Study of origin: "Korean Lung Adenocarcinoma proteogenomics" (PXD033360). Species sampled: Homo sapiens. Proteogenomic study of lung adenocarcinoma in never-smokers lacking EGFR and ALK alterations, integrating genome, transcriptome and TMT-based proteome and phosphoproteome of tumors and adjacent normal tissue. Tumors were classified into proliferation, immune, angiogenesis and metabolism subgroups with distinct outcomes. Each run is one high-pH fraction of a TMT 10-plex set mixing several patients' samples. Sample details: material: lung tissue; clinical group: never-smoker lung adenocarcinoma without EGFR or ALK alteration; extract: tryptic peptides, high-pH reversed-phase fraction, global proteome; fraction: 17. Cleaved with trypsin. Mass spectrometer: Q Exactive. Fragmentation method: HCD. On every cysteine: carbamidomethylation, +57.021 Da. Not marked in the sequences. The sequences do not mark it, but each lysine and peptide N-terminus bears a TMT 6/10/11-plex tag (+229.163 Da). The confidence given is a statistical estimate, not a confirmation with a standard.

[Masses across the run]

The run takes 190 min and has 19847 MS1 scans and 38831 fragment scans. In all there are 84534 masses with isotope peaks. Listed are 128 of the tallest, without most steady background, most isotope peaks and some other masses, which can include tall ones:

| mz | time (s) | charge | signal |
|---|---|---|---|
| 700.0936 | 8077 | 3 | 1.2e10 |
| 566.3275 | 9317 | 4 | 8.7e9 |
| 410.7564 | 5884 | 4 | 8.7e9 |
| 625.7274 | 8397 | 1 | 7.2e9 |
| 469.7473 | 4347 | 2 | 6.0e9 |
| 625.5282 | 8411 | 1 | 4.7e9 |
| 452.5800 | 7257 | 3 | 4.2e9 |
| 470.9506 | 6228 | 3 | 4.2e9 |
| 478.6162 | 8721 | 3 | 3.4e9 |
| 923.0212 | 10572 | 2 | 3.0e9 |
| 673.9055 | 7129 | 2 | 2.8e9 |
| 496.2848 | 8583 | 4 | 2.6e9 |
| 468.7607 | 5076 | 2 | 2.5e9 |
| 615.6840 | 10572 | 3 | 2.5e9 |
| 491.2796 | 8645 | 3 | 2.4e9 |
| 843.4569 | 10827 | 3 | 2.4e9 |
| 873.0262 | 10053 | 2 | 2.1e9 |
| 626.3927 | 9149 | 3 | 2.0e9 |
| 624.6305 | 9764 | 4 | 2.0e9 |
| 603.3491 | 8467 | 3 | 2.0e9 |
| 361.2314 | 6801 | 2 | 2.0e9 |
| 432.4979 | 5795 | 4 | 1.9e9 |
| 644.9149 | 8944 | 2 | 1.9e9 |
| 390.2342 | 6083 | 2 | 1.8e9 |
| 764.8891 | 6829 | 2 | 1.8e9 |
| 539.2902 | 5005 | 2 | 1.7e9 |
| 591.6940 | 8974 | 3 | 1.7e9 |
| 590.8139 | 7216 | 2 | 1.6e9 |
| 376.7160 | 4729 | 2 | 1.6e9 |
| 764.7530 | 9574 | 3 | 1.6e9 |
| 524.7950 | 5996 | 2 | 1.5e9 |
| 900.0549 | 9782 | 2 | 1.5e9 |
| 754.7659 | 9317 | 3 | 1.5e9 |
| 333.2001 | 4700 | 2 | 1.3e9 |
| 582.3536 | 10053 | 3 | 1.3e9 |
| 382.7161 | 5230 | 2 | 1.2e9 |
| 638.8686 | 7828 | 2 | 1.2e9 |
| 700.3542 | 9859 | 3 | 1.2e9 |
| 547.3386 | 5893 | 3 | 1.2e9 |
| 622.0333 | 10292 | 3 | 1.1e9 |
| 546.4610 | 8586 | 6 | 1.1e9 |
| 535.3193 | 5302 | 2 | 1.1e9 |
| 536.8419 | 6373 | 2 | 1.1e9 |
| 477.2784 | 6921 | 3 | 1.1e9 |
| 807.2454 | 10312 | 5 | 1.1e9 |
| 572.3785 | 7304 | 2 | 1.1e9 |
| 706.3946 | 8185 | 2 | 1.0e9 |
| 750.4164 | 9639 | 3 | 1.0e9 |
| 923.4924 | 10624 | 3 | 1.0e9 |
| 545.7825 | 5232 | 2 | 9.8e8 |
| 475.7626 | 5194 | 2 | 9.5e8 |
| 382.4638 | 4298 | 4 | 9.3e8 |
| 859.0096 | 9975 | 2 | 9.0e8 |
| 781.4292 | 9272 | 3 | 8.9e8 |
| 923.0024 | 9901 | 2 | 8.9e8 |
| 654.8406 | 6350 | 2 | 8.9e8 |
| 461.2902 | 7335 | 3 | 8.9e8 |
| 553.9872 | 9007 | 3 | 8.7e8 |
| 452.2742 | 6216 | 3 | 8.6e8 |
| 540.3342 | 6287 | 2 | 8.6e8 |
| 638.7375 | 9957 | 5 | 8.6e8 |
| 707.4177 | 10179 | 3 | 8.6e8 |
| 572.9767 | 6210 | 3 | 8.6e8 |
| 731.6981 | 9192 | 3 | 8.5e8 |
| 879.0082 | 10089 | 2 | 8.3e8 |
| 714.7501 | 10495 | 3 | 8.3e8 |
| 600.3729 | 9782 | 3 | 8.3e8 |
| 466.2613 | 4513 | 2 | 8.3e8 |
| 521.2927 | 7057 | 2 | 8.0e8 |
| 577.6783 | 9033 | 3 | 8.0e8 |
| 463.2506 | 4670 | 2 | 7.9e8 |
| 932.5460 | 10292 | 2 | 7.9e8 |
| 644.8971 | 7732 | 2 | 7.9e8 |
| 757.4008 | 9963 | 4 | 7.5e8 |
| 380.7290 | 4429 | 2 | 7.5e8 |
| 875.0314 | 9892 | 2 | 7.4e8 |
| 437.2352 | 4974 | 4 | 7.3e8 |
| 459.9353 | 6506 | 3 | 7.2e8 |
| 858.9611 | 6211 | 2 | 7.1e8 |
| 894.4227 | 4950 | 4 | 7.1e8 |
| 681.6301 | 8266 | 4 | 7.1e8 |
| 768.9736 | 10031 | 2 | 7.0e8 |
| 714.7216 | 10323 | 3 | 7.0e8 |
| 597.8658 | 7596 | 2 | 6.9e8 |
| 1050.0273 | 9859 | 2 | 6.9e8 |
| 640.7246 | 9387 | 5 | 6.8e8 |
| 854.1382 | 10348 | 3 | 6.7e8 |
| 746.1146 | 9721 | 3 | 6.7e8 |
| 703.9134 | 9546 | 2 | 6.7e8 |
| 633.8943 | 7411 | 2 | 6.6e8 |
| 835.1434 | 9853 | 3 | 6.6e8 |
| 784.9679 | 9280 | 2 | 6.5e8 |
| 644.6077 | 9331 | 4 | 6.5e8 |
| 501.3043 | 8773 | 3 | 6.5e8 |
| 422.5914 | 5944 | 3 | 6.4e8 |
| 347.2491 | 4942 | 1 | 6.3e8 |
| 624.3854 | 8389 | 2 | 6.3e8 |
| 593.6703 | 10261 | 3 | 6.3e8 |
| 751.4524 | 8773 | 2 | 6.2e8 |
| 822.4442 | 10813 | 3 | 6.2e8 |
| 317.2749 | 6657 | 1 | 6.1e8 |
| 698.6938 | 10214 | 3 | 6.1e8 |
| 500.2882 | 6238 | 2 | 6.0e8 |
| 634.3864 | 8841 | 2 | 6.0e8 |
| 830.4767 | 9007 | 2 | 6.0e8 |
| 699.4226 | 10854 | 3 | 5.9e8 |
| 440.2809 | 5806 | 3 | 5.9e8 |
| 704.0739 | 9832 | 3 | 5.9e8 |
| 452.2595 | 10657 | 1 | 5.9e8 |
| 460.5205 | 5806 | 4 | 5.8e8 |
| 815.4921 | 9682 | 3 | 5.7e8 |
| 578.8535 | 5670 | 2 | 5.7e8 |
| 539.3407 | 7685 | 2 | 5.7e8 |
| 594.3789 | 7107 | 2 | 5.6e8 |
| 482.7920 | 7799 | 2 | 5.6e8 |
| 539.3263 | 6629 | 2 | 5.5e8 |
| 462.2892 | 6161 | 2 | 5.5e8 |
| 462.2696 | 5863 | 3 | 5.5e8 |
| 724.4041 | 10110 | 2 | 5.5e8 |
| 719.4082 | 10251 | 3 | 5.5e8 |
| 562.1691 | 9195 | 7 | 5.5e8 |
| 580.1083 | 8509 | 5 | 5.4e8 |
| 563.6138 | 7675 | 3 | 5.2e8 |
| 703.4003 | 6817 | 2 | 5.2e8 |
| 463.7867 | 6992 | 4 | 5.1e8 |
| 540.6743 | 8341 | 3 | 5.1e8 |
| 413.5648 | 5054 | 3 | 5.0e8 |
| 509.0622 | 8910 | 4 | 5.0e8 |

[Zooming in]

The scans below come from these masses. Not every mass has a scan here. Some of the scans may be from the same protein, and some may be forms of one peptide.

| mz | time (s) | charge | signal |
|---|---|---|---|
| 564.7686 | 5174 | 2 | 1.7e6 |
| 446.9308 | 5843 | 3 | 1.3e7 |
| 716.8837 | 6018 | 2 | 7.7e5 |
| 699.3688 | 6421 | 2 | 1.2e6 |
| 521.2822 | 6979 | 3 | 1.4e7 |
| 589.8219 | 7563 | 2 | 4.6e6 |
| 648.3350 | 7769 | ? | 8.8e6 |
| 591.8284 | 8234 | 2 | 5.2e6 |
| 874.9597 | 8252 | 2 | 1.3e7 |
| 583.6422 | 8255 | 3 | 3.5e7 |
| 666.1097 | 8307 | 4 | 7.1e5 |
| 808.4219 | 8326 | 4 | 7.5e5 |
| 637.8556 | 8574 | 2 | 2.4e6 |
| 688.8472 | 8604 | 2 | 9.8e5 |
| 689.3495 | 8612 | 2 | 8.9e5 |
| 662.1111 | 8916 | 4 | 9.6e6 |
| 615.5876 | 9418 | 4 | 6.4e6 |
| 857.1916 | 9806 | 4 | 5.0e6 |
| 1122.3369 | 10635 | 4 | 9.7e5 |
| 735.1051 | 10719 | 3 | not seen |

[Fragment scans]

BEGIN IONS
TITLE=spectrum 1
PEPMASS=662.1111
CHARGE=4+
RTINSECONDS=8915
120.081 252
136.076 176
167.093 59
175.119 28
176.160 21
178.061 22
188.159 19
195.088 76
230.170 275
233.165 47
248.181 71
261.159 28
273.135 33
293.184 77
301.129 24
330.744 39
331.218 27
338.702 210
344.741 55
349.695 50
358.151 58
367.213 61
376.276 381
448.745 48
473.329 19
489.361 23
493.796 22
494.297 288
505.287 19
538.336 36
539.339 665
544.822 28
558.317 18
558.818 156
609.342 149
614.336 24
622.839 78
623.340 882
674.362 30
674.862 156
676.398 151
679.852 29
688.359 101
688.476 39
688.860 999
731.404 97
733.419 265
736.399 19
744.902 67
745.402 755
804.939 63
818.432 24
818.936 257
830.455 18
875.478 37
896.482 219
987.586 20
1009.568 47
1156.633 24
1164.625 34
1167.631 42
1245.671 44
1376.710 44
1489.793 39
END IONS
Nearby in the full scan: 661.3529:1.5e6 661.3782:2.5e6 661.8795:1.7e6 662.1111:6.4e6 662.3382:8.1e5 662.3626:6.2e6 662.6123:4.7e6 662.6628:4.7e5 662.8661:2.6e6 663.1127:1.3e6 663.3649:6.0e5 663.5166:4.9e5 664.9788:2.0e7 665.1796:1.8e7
Peak identities: 376.276 = y_1 +K; 539.339 = y_2 +Y; 676.398 = y_3 +H; 338.702 = y_3 2+; 733.419 = y_4 +G; 367.213 = y_4 2+; 896.482 = y_5 +Y; 448.745 = y_5 2+; 1009.568 = y_6 +I; 505.287 = y_6 2+; 1156.633 = y_7 +F; 331.218 = b_1 +T; 688.476 = b_2 +K; 344.741 = b_2 2+; 987.586 = b_5 +PSD; 494.297 = b_5 2+; 558.818 = b_6 2+ +E; 1245.671 = b_7 +E; 623.340 = b_7 2+; 1376.710 = b_8 +M; 688.860 = b_8 2+; 1489.793 = b_9 +L; 745.402 = b_9 2+; 818.936 = b_10 2+ +F; 875.478 = b_11 2+ +I; 614.336 = b_7-H2O 2+; 679.852 = b_8-H2O 2+; 736.399 = b_9-H2O 2+; 167.093 = internal GH-CO; 195.088 = internal GH; 233.165 = internal LF-CO; 261.159 = internal LF; 273.135 = internal HY-CO; 301.129 = internal HY; 358.151 = internal YGH; 120.081 = imm F; 136.076 = imm Y; 230.170 = cleaved tag
Leading candidate: TKPSDEEMLFIYGHYK
Assignment confidence: 0.99
Next best: n/a

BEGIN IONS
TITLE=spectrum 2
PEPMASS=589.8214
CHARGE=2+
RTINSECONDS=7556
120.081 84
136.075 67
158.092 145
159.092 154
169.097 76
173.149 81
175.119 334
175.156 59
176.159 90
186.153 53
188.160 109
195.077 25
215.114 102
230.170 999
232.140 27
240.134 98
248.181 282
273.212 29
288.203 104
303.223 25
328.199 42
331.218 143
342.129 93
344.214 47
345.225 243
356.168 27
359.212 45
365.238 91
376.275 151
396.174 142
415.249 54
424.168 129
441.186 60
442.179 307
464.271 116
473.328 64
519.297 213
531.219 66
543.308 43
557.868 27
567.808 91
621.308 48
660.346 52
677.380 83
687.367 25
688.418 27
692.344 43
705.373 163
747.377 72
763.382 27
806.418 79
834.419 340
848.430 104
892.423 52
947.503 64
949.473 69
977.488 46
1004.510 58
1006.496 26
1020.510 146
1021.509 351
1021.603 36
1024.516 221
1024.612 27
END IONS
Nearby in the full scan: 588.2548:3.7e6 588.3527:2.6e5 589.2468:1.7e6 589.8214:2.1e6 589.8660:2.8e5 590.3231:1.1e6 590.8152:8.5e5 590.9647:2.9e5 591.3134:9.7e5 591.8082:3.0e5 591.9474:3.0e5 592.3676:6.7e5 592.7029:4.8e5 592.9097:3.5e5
Peak identities: 175.119 = y_1 +R; 232.140 = y_2 +G; 345.225 = y_3 +L; 660.346 = y_5 +WE; 747.377 = y_6 +S; 848.430 = y_7 +T; 331.218 = b_1 +T; 519.297 = b_3 +TS; 705.373 = b_4 +W; 834.419 = b_5 +E; 947.503 = b_6 +L; 158.092 = y_1-NH3; 215.114 = y_2-NH3; 328.199 = y_3-NH3; 687.367 = b_4-H2O; 303.223 = a_1; 677.380 = a_4; 159.092 = imm W; 230.170 = cleaved tag
Leading candidate: TTSWELGR
Assignment confidence: 0.99
Next best: n/a

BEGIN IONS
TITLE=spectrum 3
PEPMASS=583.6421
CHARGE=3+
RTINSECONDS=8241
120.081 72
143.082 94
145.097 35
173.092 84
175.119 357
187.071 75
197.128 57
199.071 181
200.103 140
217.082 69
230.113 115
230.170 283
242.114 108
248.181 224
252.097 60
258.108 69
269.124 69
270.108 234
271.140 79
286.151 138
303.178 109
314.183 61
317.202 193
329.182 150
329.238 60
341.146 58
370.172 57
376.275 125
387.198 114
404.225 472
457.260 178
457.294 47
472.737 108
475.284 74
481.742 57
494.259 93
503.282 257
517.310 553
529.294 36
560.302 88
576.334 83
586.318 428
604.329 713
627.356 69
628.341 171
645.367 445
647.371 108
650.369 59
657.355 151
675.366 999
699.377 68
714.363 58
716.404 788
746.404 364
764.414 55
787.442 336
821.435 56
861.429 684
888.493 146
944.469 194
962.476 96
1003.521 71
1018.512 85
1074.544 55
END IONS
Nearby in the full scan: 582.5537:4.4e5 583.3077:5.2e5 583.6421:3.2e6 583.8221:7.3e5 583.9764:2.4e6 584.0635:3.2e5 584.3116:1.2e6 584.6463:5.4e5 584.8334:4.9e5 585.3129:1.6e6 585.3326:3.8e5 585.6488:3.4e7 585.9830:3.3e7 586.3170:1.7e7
Peak identities: 175.119 = y_1 +R; 303.178 = y_2 +Q; 404.225 = y_3 +T; 517.310 = y_4 +I; 645.367 = y_5 +Q; 716.404 = y_6 +A; 787.442 = y_7 +A; 888.493 = y_8 +T; 1003.521 = y_9 +D; 1074.544 = y_10 +A; 317.202 = b_1 +S; 503.282 = b_2 +W; 604.329 = b_3 +T; 675.366 = b_4 +A; 746.404 = b_5 +A; 861.429 = b_6 +D; 962.476 = b_7 +T; 286.151 = y_2-NH3; 387.198 = y_3-NH3; 627.356 = y_5-H2O; 628.341 = y_5-NH3; 314.183 = y_5-H2O 2+; 699.377 = y_6-NH3; 586.318 = b_3-H2O; 657.355 = b_4-H2O; 944.469 = b_7-H2O; 475.284 = a_2; 576.334 = a_3; 647.371 = a_4; 143.082 = internal AA; 145.097 = internal TA-CO; 173.092 = internal TA; 187.071 = internal AD; 199.071 = internal DT-H2O; 200.103 = internal AQ; 217.082 = internal DT; 230.113 = internal TQ; 258.108 = internal AAD; 271.140 = internal AAQ; 230.170 = cleaved tag
Leading candidate: SWTAADTAAQITQR
Assignment confidence: 0.99
Next best: n/a

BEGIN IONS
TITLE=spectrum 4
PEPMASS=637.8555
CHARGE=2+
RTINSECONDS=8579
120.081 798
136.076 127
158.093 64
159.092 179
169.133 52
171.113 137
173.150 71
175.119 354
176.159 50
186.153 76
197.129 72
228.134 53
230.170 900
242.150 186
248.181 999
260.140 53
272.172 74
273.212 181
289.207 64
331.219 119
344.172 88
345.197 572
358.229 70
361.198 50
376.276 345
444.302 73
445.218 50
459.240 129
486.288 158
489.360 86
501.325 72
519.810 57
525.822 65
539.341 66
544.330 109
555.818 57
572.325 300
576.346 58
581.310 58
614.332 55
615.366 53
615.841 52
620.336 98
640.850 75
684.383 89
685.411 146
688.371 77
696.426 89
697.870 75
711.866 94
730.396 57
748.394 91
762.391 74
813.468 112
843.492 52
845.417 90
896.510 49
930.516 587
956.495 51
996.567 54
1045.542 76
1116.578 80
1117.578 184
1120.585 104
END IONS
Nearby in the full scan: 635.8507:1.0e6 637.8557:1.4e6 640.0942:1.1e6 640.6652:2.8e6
Peak identities: 175.119 = y_1 +R; 361.198 = y_2 +W; 930.516 = y_7; 345.197 = b_1 +N[+0.9840]; 459.240 = b_2 +N; 572.325 = b_3 +I; 685.411 = b_4 +I; 813.468 = b_5 +Q; 158.093 = y_1-NH3; 344.172 = y_2-NH3; 445.218 = y_3-NH3; 896.510 = b_6-H2O; 544.330 = a_3; 159.092 = imm W; 230.170 = cleaved tag
Leading candidate: N[+0.9840]NIIQTWR
Assignment confidence: 0.99
Next best: n/a

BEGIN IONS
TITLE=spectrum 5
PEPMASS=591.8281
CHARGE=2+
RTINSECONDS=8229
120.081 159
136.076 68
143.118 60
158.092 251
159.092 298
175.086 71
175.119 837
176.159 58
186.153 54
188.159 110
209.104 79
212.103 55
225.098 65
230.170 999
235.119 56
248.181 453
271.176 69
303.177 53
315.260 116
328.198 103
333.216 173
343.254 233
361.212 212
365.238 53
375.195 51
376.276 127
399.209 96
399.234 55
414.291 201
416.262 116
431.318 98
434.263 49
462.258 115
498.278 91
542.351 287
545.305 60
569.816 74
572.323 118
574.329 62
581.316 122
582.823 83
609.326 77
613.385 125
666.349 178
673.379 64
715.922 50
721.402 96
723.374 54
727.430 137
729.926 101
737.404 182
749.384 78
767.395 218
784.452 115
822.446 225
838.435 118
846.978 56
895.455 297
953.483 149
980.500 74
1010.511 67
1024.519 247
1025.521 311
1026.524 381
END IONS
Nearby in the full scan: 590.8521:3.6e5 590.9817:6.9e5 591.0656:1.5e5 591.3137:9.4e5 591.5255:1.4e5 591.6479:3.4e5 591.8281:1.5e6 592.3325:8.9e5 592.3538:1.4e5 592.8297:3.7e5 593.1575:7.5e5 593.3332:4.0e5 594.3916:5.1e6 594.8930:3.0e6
Peak identities: 175.119 = y_1 +R; 416.262 = y_4 +AGL; 574.329 = y_6 +GT; 721.402 = y_7 +F; 822.446 = y_8 +T; 361.212 = b_1 +M; 462.258 = b_2 +T; 609.326 = b_3 +F; 666.349 = b_4 +G; 767.395 = b_5 +T; 838.435 = b_6 +A; 895.455 = b_7 +G; 158.092 = y_1-NH3; 271.176 = y_2-NH3; 328.198 = y_3-NH3; 399.234 = y_4-NH3; 749.384 = b_5-H2O; 333.216 = a_1; 434.263 = a_2; 582.823 = precursor-H2O 2+; 120.081 = imm F; 230.170 = cleaved tag
Leading candidate: MTFGTAGLR
Assignment confidence: 0.99
Next best: n/a

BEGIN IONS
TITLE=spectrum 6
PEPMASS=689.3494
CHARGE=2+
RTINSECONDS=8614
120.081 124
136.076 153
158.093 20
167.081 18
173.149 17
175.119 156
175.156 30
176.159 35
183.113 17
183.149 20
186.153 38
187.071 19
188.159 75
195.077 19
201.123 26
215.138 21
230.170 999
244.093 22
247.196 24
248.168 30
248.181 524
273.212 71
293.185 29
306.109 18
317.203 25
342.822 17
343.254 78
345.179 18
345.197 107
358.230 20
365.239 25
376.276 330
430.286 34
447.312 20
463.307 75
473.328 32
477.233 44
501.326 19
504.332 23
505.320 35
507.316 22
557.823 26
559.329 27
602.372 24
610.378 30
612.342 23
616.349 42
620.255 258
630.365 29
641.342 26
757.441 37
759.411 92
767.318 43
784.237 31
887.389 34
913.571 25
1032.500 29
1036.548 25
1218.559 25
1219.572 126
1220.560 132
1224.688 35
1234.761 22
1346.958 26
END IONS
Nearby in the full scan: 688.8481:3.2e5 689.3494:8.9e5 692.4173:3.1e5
Peak identities: 376.276 = y_1 +K; 463.307 = y_2 +S; 610.378 = y_3 +F; 757.441 = y_4 +F; 1032.500 = y_6 +CD; 345.197 = b_1 +D; 620.255 = b_3 +CD; 767.318 = b_4 +F; 317.203 = a_1; 477.233 = a_2; 120.081 = imm F; 230.170 = cleaved tag
Leading candidate: DCDFFSK selected as M+1
Assignment confidence: 0.98
Next best: n/a

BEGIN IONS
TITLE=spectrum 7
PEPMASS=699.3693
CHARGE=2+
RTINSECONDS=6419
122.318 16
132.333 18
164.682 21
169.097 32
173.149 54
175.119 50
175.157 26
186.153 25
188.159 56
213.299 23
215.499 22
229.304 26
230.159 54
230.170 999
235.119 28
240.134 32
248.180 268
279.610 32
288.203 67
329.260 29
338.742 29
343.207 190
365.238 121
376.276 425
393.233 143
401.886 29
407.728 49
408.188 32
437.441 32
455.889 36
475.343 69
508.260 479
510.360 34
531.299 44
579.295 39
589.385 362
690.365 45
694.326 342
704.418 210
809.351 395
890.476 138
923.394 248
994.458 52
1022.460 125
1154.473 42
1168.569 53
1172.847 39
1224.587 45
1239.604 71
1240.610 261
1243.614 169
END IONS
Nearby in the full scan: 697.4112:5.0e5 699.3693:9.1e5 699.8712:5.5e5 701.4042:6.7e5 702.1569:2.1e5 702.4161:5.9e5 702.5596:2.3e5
Peak identities: 376.276 = y_1 +K; 475.343 = y_2 +V; 589.385 = y_3 +N; 704.418 = y_4 +D; 890.476 = y_6 +AD; 393.233 = b_1 +Y; 508.260 = b_2 +D; 579.295 = b_3 +A; 694.326 = b_4 +D; 809.351 = b_5 +D; 923.394 = b_6 +N; 1022.460 = b_7 +V; 365.238 = a_1; 690.365 = precursor-H2O 2+; 230.170 = cleaved tag
Leading candidate: YDADDNVK
Assignment confidence: 0.99
Next best: n/a

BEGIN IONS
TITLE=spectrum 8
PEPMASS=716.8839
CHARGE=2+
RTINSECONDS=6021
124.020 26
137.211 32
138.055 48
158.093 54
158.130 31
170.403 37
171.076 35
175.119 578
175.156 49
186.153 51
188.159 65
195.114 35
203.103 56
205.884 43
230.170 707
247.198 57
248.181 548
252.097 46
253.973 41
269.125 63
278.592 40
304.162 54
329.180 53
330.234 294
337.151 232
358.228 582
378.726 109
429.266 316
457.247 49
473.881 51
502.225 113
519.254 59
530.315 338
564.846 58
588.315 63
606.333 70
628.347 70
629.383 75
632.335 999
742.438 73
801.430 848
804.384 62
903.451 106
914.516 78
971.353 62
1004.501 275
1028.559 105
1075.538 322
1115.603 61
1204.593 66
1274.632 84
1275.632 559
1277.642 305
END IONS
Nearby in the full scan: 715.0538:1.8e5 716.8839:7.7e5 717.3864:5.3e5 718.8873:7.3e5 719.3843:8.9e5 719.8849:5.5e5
Peak identities: 175.119 = y_1 +R; 304.162 = y_2 +E; 519.254 = y_4 +NT; 632.335 = y_5 +I; 804.384 = y_7 +GD; 903.451 = y_8 +V; 1004.501 = y_9 +T; 1075.538 = y_10 +A; 358.228 = b_1 +Q; 429.266 = b_2 +A; 530.315 = b_3 +T; 629.383 = b_4 +V; 801.430 = b_6 +GD; 914.516 = b_7 +I; 1028.559 = b_8 +N; 158.093 = y_1-NH3; 502.225 = y_4-NH3; 330.234 = a_1; 329.180 = internal INT; 230.170 = cleaved tag
Leading candidate: QATVGDINTER
Assignment confidence: 0.99
Next best: n/a

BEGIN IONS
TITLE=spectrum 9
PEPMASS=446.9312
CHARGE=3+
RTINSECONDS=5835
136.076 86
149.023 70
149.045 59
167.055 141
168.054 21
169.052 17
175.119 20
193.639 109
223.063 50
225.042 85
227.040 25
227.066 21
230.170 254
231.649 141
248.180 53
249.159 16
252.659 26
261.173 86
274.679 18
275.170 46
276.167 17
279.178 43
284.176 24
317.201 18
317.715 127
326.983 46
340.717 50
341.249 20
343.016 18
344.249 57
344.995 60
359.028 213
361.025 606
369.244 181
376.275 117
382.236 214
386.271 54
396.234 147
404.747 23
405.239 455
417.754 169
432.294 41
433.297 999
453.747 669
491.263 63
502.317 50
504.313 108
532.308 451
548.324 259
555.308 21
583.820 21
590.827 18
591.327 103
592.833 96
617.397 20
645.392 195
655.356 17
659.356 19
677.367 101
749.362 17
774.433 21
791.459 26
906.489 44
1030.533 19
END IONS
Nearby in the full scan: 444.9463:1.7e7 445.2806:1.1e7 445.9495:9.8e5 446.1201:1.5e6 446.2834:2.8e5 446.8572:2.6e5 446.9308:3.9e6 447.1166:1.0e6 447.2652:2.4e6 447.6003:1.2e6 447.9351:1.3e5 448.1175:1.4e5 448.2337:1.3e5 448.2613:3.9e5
Peak identities: 376.275 = y_1 +K; 433.297 = y_2 +G; 548.324 = y_3 +N[+0.9840]; 677.367 = y_4 +E; 386.271 = b_1 +R; 193.639 = b_1 2+; 275.170 = b_2 2+ +Y; 791.459 = b_4 +LE; 396.234 = b_4 2+; 906.489 = b_5 +N[+0.9840]; 453.747 = b_5 2+; 659.356 = y_4-H2O; 532.308 = b_2-NH3; 645.392 = b_3-NH3; 774.433 = b_4-NH3; 136.076 = imm Y; 230.170 = cleaved tag
Leading candidate: RYLEN[+0.9840]GK
Assignment confidence: 0.99
Next best: n/a

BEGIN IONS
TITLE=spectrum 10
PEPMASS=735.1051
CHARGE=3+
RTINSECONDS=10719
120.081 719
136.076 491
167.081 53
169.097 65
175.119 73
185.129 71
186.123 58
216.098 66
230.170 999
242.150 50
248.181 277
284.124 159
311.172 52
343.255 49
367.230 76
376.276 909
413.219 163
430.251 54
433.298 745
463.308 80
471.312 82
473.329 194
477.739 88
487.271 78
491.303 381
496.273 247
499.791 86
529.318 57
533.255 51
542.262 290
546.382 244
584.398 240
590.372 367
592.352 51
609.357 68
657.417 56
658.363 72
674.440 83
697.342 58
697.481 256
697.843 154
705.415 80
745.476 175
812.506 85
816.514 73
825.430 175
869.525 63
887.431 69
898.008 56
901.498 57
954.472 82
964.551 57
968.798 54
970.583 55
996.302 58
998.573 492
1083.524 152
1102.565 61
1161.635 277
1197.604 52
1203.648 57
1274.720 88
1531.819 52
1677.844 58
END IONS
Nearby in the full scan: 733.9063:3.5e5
Peak identities: 376.276 = y_1 +K; 433.298 = y_2 +G; 546.382 = y_3 +L; 674.440 = y_4 +Q; 745.476 = y_5 +A; 816.514 = y_6 +A; 471.312 = b_3 +GLA; 584.398 = b_4 +L; 697.481 = b_5 +L; 812.506 = b_6 +N[+0.9840]; 869.525 = b_7 +G; 998.573 = b_8 +E; 1161.635 = b_9 +Y; 1274.720 = b_10 +L; 657.417 = y_4-NH3; 970.583 = a_8; 185.129 = internal LA; 242.150 = internal QL; 136.076 = imm Y; 230.170 = cleaved tag
Leading candidate: GLALLN[+0.9840]GEYLLAAQLGK
Assignment confidence: 0.99
Next best: n/a

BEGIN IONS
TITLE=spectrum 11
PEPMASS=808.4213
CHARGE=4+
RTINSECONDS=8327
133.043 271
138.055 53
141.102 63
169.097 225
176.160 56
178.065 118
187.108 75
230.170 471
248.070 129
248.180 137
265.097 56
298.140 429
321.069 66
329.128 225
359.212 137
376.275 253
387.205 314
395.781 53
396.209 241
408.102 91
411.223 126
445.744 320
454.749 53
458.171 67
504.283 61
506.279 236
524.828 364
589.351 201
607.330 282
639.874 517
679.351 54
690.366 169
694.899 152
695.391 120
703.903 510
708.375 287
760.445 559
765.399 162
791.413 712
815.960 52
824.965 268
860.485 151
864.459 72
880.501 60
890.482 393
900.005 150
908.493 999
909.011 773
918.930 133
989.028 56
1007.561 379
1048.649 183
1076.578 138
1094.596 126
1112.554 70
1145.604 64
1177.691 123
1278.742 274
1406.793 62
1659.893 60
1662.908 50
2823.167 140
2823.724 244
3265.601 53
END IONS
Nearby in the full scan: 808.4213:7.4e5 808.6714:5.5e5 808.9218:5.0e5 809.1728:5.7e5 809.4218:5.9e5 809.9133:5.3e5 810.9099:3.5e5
Peak identities: 376.275 = y_1 +K; 395.781 = y_3 2+ +GK; 1048.649 = y_6 +GSN; 524.828 = y_6 2+; 1177.691 = y_7 +E; 589.351 = y_7 2+; 1278.742 = y_8 +T; 639.874 = y_8 2+; 1406.793 = y_9 +Q; 703.903 = y_9 2+; 760.445 = y_10 2+ +L; 824.965 = y_11 2+ +E; 860.485 = y_12 2+ +A; 909.011 = y_13 2+ +P; 989.028 = y_14 2+ +C; 1112.554 = y_16 2+ +SC; 359.212 = b_1 +E; 506.279 = b_2 +F; 607.330 = b_3 +T; 708.375 = b_4 +T; 908.493 = b_6 +TV; 1007.561 = b_7 +V; 1094.596 = b_8 +S; 694.899 = y_9-H2O 2+; 695.391 = y_9-NH3 2+; 815.960 = y_11-H2O 2+; 900.005 = y_13-H2O 2+; 690.366 = b_4-H2O; 791.413 = b_5-H2O; 890.482 = b_6-H2O; 1076.578 = b_8-H2O; 880.501 = a_6; 141.102 = internal PA-CO; 169.097 = internal PA; 187.108 = internal VS; 248.070 = internal SC; 298.140 = internal PAE; 321.069 = internal CC; 329.128 = internal CPA; 408.102 = internal SCC; 411.223 = internal PAEL; 458.171 = internal CPAE; 133.043 = imm C(cam); 230.170 = cleaved tag
Leading candidate: EFTTTVVSCCPAELQTEGSNGKK
Assignment confidence: 0.99
Next best: n/a

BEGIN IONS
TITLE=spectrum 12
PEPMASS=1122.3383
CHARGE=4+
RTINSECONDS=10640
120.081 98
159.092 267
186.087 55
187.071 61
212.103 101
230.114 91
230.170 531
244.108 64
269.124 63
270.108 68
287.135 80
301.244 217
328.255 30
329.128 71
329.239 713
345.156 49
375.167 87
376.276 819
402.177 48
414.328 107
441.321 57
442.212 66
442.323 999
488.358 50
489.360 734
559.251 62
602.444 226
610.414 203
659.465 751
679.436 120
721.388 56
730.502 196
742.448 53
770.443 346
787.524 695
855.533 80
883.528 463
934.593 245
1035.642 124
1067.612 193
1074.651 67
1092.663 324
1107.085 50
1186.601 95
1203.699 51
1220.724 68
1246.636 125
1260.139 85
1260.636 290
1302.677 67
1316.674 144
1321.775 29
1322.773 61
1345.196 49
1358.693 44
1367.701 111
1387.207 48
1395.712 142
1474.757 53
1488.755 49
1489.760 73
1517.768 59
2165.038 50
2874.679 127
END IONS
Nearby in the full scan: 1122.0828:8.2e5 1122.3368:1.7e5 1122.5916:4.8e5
Peak identities: 376.276 = y_1 +K; 489.360 = y_2 +L; 602.444 = y_3 +L; 659.465 = y_4 +G; 730.502 = y_5 +A; 787.524 = y_6 +G; 934.593 = y_7 +F; 1035.642 = y_8 +T; 1092.663 = y_9 +G; 1220.724 = y_10 +Q; 1321.775 = y_11 +T; 1387.207 = y_23 2+; 329.239 = b_1 +V; 442.323 = b_2 +I; 610.414 = b_4 +PA; 770.443 = b_5 +C; 883.528 = b_6 +L; 1067.612 = b_8 +PS; 1186.601 = b_19 2+; 1260.139 = b_20 2+ +F; 1316.674 = b_21 2+ +I; 1395.712 = b_23 2+ +TG; 1488.755 = b_24 2+ +W; 1074.651 = y_9-H2O; 1203.699 = y_10-NH3; 1358.693 = b_22-NH3 2+; 301.244 = a_1; 414.328 = a_2; 742.448 = a_5; 855.533 = a_6; 186.087 = internal QG; 187.071 = internal AD; 212.103 = internal PN; 230.114 = internal TQ; 244.108 = internal GW; 269.124 = internal TQG-H2O; 287.135 = internal TQG; 329.128 = internal PAC; 345.156 = internal TGW; 375.167 = internal PNY; 402.177 = internal TGWG; 442.212 = internal IPAC; 559.251 = internal PSPNY; 120.081 = imm F; 159.092 = imm W; 230.170 = cleaved tag; 1260.636 = b_20 2+ 13C; 1322.773 = y_11 13C
Leading candidate: VIPACLPSPNYVVADRTECFITGWGETQGTFGAGLLK selected as M+3
Assignment confidence: 0.99
Next best: n/a

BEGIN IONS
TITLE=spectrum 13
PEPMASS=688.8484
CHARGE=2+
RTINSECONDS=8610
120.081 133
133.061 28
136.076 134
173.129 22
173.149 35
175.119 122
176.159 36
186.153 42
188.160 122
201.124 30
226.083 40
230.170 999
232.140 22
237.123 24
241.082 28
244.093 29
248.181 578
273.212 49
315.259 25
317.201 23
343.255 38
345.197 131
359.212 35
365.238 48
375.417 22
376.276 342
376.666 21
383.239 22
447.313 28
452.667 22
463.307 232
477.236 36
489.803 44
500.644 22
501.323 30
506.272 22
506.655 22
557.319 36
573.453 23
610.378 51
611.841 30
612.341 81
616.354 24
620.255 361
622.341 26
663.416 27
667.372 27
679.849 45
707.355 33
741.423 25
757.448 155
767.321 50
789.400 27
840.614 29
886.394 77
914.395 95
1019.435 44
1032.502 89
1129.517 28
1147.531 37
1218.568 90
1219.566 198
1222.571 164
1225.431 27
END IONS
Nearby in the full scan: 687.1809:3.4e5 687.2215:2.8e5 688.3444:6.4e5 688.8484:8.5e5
Peak identities: 376.276 = y_1 +K; 463.307 = y_2 +S; 610.378 = y_3 +F; 757.448 = y_4 +F; 1032.502 = y_6 +CD; 345.197 = b_1 +D; 620.255 = b_3 +CD; 767.321 = b_4 +F; 914.395 = b_5 +F; 317.201 = a_1; 477.236 = a_2; 886.394 = a_5; 679.849 = precursor-H2O 2+; 120.081 = imm F; 230.170 = cleaved tag
Leading candidate: DCDFFSK
Assignment confidence: 0.95
Next best: n/a

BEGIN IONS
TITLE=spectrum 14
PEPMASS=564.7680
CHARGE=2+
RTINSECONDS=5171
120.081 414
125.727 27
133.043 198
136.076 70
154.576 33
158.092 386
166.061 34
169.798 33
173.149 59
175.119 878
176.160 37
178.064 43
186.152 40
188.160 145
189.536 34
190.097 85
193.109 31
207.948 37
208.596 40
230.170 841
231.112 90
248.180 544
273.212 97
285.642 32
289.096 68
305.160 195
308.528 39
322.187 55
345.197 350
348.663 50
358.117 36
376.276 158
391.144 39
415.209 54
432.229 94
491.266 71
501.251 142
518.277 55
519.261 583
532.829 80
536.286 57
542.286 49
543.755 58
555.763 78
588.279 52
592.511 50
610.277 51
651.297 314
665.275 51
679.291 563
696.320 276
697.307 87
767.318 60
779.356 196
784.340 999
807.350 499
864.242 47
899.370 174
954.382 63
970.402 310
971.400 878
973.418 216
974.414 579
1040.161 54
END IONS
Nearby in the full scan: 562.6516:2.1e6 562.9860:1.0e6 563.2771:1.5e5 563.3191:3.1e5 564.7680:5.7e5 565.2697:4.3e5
Peak identities: 175.119 = y_1 +R; 322.187 = y_2 +F; 610.277 = y_4 +CQ; 697.307 = y_5 +S; 784.340 = y_6 +S; 345.197 = b_1 +D; 432.229 = b_2 +S; 519.261 = b_3 +S; 679.291 = b_4 +C; 807.350 = b_5 +Q; 158.092 = y_1-NH3; 305.160 = y_2-NH3; 767.318 = y_6-NH3; 501.251 = b_3-H2O; 491.266 = a_3; 651.297 = a_4; 779.356 = a_5; 555.763 = precursor-H2O 2+; 289.096 = internal CQ; 120.081 = imm F; 133.043 = imm C(cam); 230.170 = cleaved tag
Leading candidate: DSSCQFR
Assignment confidence: 0.99
Next best: n/a

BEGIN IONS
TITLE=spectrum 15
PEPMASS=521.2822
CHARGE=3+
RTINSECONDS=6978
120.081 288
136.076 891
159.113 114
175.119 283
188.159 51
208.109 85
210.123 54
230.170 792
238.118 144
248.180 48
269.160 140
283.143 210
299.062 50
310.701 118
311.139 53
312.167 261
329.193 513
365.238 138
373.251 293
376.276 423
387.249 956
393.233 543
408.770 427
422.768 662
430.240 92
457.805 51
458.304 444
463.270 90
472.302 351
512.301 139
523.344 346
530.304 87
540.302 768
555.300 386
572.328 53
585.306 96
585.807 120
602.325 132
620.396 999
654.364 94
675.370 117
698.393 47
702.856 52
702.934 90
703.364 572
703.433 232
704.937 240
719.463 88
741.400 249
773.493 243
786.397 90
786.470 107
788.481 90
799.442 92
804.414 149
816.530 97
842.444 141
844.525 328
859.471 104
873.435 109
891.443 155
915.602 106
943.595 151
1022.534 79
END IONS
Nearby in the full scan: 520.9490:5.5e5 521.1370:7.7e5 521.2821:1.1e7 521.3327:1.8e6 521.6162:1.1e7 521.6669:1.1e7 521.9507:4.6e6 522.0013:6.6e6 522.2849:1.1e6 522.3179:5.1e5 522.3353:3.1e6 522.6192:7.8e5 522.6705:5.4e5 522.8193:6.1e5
Peak identities: 175.119 = y_1 +R; 329.193 = y_3 +PG; 572.328 = y_5 +SR; 859.471 = y_8 +TSV; 430.240 = y_8 2+; 1022.534 = y_9 +Y; 585.306 = y_10 2+ +F; 393.233 = b_1 +Y; 540.302 = b_2 +F; 703.364 = b_3 +Y; 804.414 = b_4 +T; 891.443 = b_5 +S; 312.167 = y_3-NH3; 555.300 = y_5-NH3; 654.364 = y_6-NH3; 741.400 = y_7-NH3; 842.444 = y_8-NH3; 786.397 = b_4-H2O; 873.435 = b_5-H2O; 365.238 = a_1; 512.301 = a_2; 675.370 = a_3; 283.143 = internal FY-CO; 311.139 = internal FY; 120.081 = imm F; 136.076 = imm Y; 230.170 = cleaved tag; 585.807 = y_10 2+ 13C
Leading candidate: YFYTSVSRPGR
Assignment confidence: 0.99
Next best: n/a
Likely interfering peptide: KGEAVPFK [z=3] - 376.276 = y_1; 523.344 = y_2; 620.396 = y_3; 719.463 = y_4; 773.493 = b_3; 844.525 = b_4; 943.595 = b_5

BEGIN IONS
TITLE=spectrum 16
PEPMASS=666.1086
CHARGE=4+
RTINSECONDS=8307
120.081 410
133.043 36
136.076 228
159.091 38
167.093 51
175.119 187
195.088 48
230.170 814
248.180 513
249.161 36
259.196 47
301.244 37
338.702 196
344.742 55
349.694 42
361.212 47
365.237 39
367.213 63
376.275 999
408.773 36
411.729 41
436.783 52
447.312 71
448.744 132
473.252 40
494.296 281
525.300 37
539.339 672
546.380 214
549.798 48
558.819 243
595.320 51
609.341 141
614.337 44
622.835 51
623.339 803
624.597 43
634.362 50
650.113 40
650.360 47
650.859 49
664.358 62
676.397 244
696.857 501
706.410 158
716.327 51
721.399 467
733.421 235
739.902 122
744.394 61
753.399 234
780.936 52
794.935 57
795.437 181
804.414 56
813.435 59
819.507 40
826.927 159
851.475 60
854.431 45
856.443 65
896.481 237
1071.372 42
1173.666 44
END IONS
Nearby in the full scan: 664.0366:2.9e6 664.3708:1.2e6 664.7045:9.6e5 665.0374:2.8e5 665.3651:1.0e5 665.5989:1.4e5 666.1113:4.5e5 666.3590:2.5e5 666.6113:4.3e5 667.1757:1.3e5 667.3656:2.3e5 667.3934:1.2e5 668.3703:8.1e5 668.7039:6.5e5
Relative to scan 1, the neutral mass is about 15.99 Da heavier. Recurring here: scan 1's y_1, y_2, y_3, y_3 2+, y_4, y_4 2+, y_5 and y_5 2+. Shifted by that mass, divided by the ion's charge: scan 1's b_8 2+ to 696.857, b_9 2+ to 753.399, b_10 2+ to 826.927.
Peak identities: 376.275 = y_1 +K; 539.339 = y_2 +Y; 676.397 = y_3 +H; 338.702 = y_3 2+; 733.421 = y_4 +G; 367.213 = y_4 2+; 896.481 = y_5 +Y; 448.744 = y_5 2+; 344.742 = b_2 2+ +TK; 436.783 = b_4 2+ +PS; 494.296 = b_5 2+ +D; 558.819 = b_6 2+ +E; 623.339 = b_7 2+ +E; 696.857 = b_8 2+ +M[+15.9949]; 753.399 = b_9 2+ +L; 826.927 = b_10 2+ +F; 614.337 = b_7-H2O 2+; 744.394 = b_9-H2O 2+; 650.113 = precursor-CH4SO 4+; 167.093 = internal GH-CO; 195.088 = internal GH; 120.081 = imm F; 136.076 = imm Y; 230.170 = cleaved tag; 650.360 = precursor-CH4SO 4+ 13C
Leading candidate: TKPSDEEM[+15.9949]LFIYGHYK
Assignment confidence: 0.99
Next best: n/a

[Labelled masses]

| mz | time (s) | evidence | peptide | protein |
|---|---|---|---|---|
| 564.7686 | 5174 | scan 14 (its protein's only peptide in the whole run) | DSSCQFR | CAMSAP3 (rests on one peptide) |
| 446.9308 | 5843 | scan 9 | RYLEN[+0.9840]GK | HLA-B (or a close relative) |
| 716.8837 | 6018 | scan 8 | QATVGDINTER | DBI |
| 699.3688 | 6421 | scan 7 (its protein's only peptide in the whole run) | YDADDNVK | RABL2B (or a close relative) (rests on one peptide) |
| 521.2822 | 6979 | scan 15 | YFYTSVSRPGR | HLA-B |
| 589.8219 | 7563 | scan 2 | TTSWELGR | AARSD1 |
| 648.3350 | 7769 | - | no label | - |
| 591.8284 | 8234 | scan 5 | MTFGTAGLR | PGM2L1 |
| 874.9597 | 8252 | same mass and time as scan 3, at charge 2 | SWTAADTAAQITQR | HLA-B (or a close relative) |
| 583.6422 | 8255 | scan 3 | SWTAADTAAQITQR | HLA-B (or a close relative) |
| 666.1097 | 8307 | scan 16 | TKPSDEEM[+15.9949]LFIYGHYK | DBI |
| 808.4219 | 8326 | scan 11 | EFTTTVVSCCPAELQTEGSNGKK | AARSD1 |
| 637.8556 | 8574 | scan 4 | N[+0.9840]NIIQTWR | GARS1 |
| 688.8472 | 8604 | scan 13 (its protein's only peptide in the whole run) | DCDFFSK | BLTP3B (rests on one peptide) |
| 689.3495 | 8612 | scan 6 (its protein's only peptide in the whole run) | DCDFFSK selected as M+1 | BLTP3B (rests on one peptide) |
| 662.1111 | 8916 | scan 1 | TKPSDEEMLFIYGHYK | DBI |
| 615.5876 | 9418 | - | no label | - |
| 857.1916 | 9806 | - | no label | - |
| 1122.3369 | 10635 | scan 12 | VIPACLPSPNYVVADRTECFITGWGETQGTFGAGLLK selected as M+3 | PLG |
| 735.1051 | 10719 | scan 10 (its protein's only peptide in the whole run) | GLALLN[+0.9840]GEYLLAAQLGK | WDR18 (rests on one peptide) |

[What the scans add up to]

- Scans 1, 8 and 16: 2 peptides of Acyl-CoA-binding protein (DBI, P07108). These scans cover residues 18-44 of its 87 residues.
- Scans 2 and 11: 2 peptides of Alanyl-tRNA editing protein Aarsd1 (AARSD1, Q9BTE6). These scans cover residues 13-35 and 127-134 of its 412 residues.
- Scans 3, 9 and 15: 3 peptides of HLA class I histocompatibility antigen, B alpha chain (HLA-B, P01889). These scans cover residues 31-41, 156-169 and 194-200 of its 362 residues. 2 of the peptides could also come from a close relative.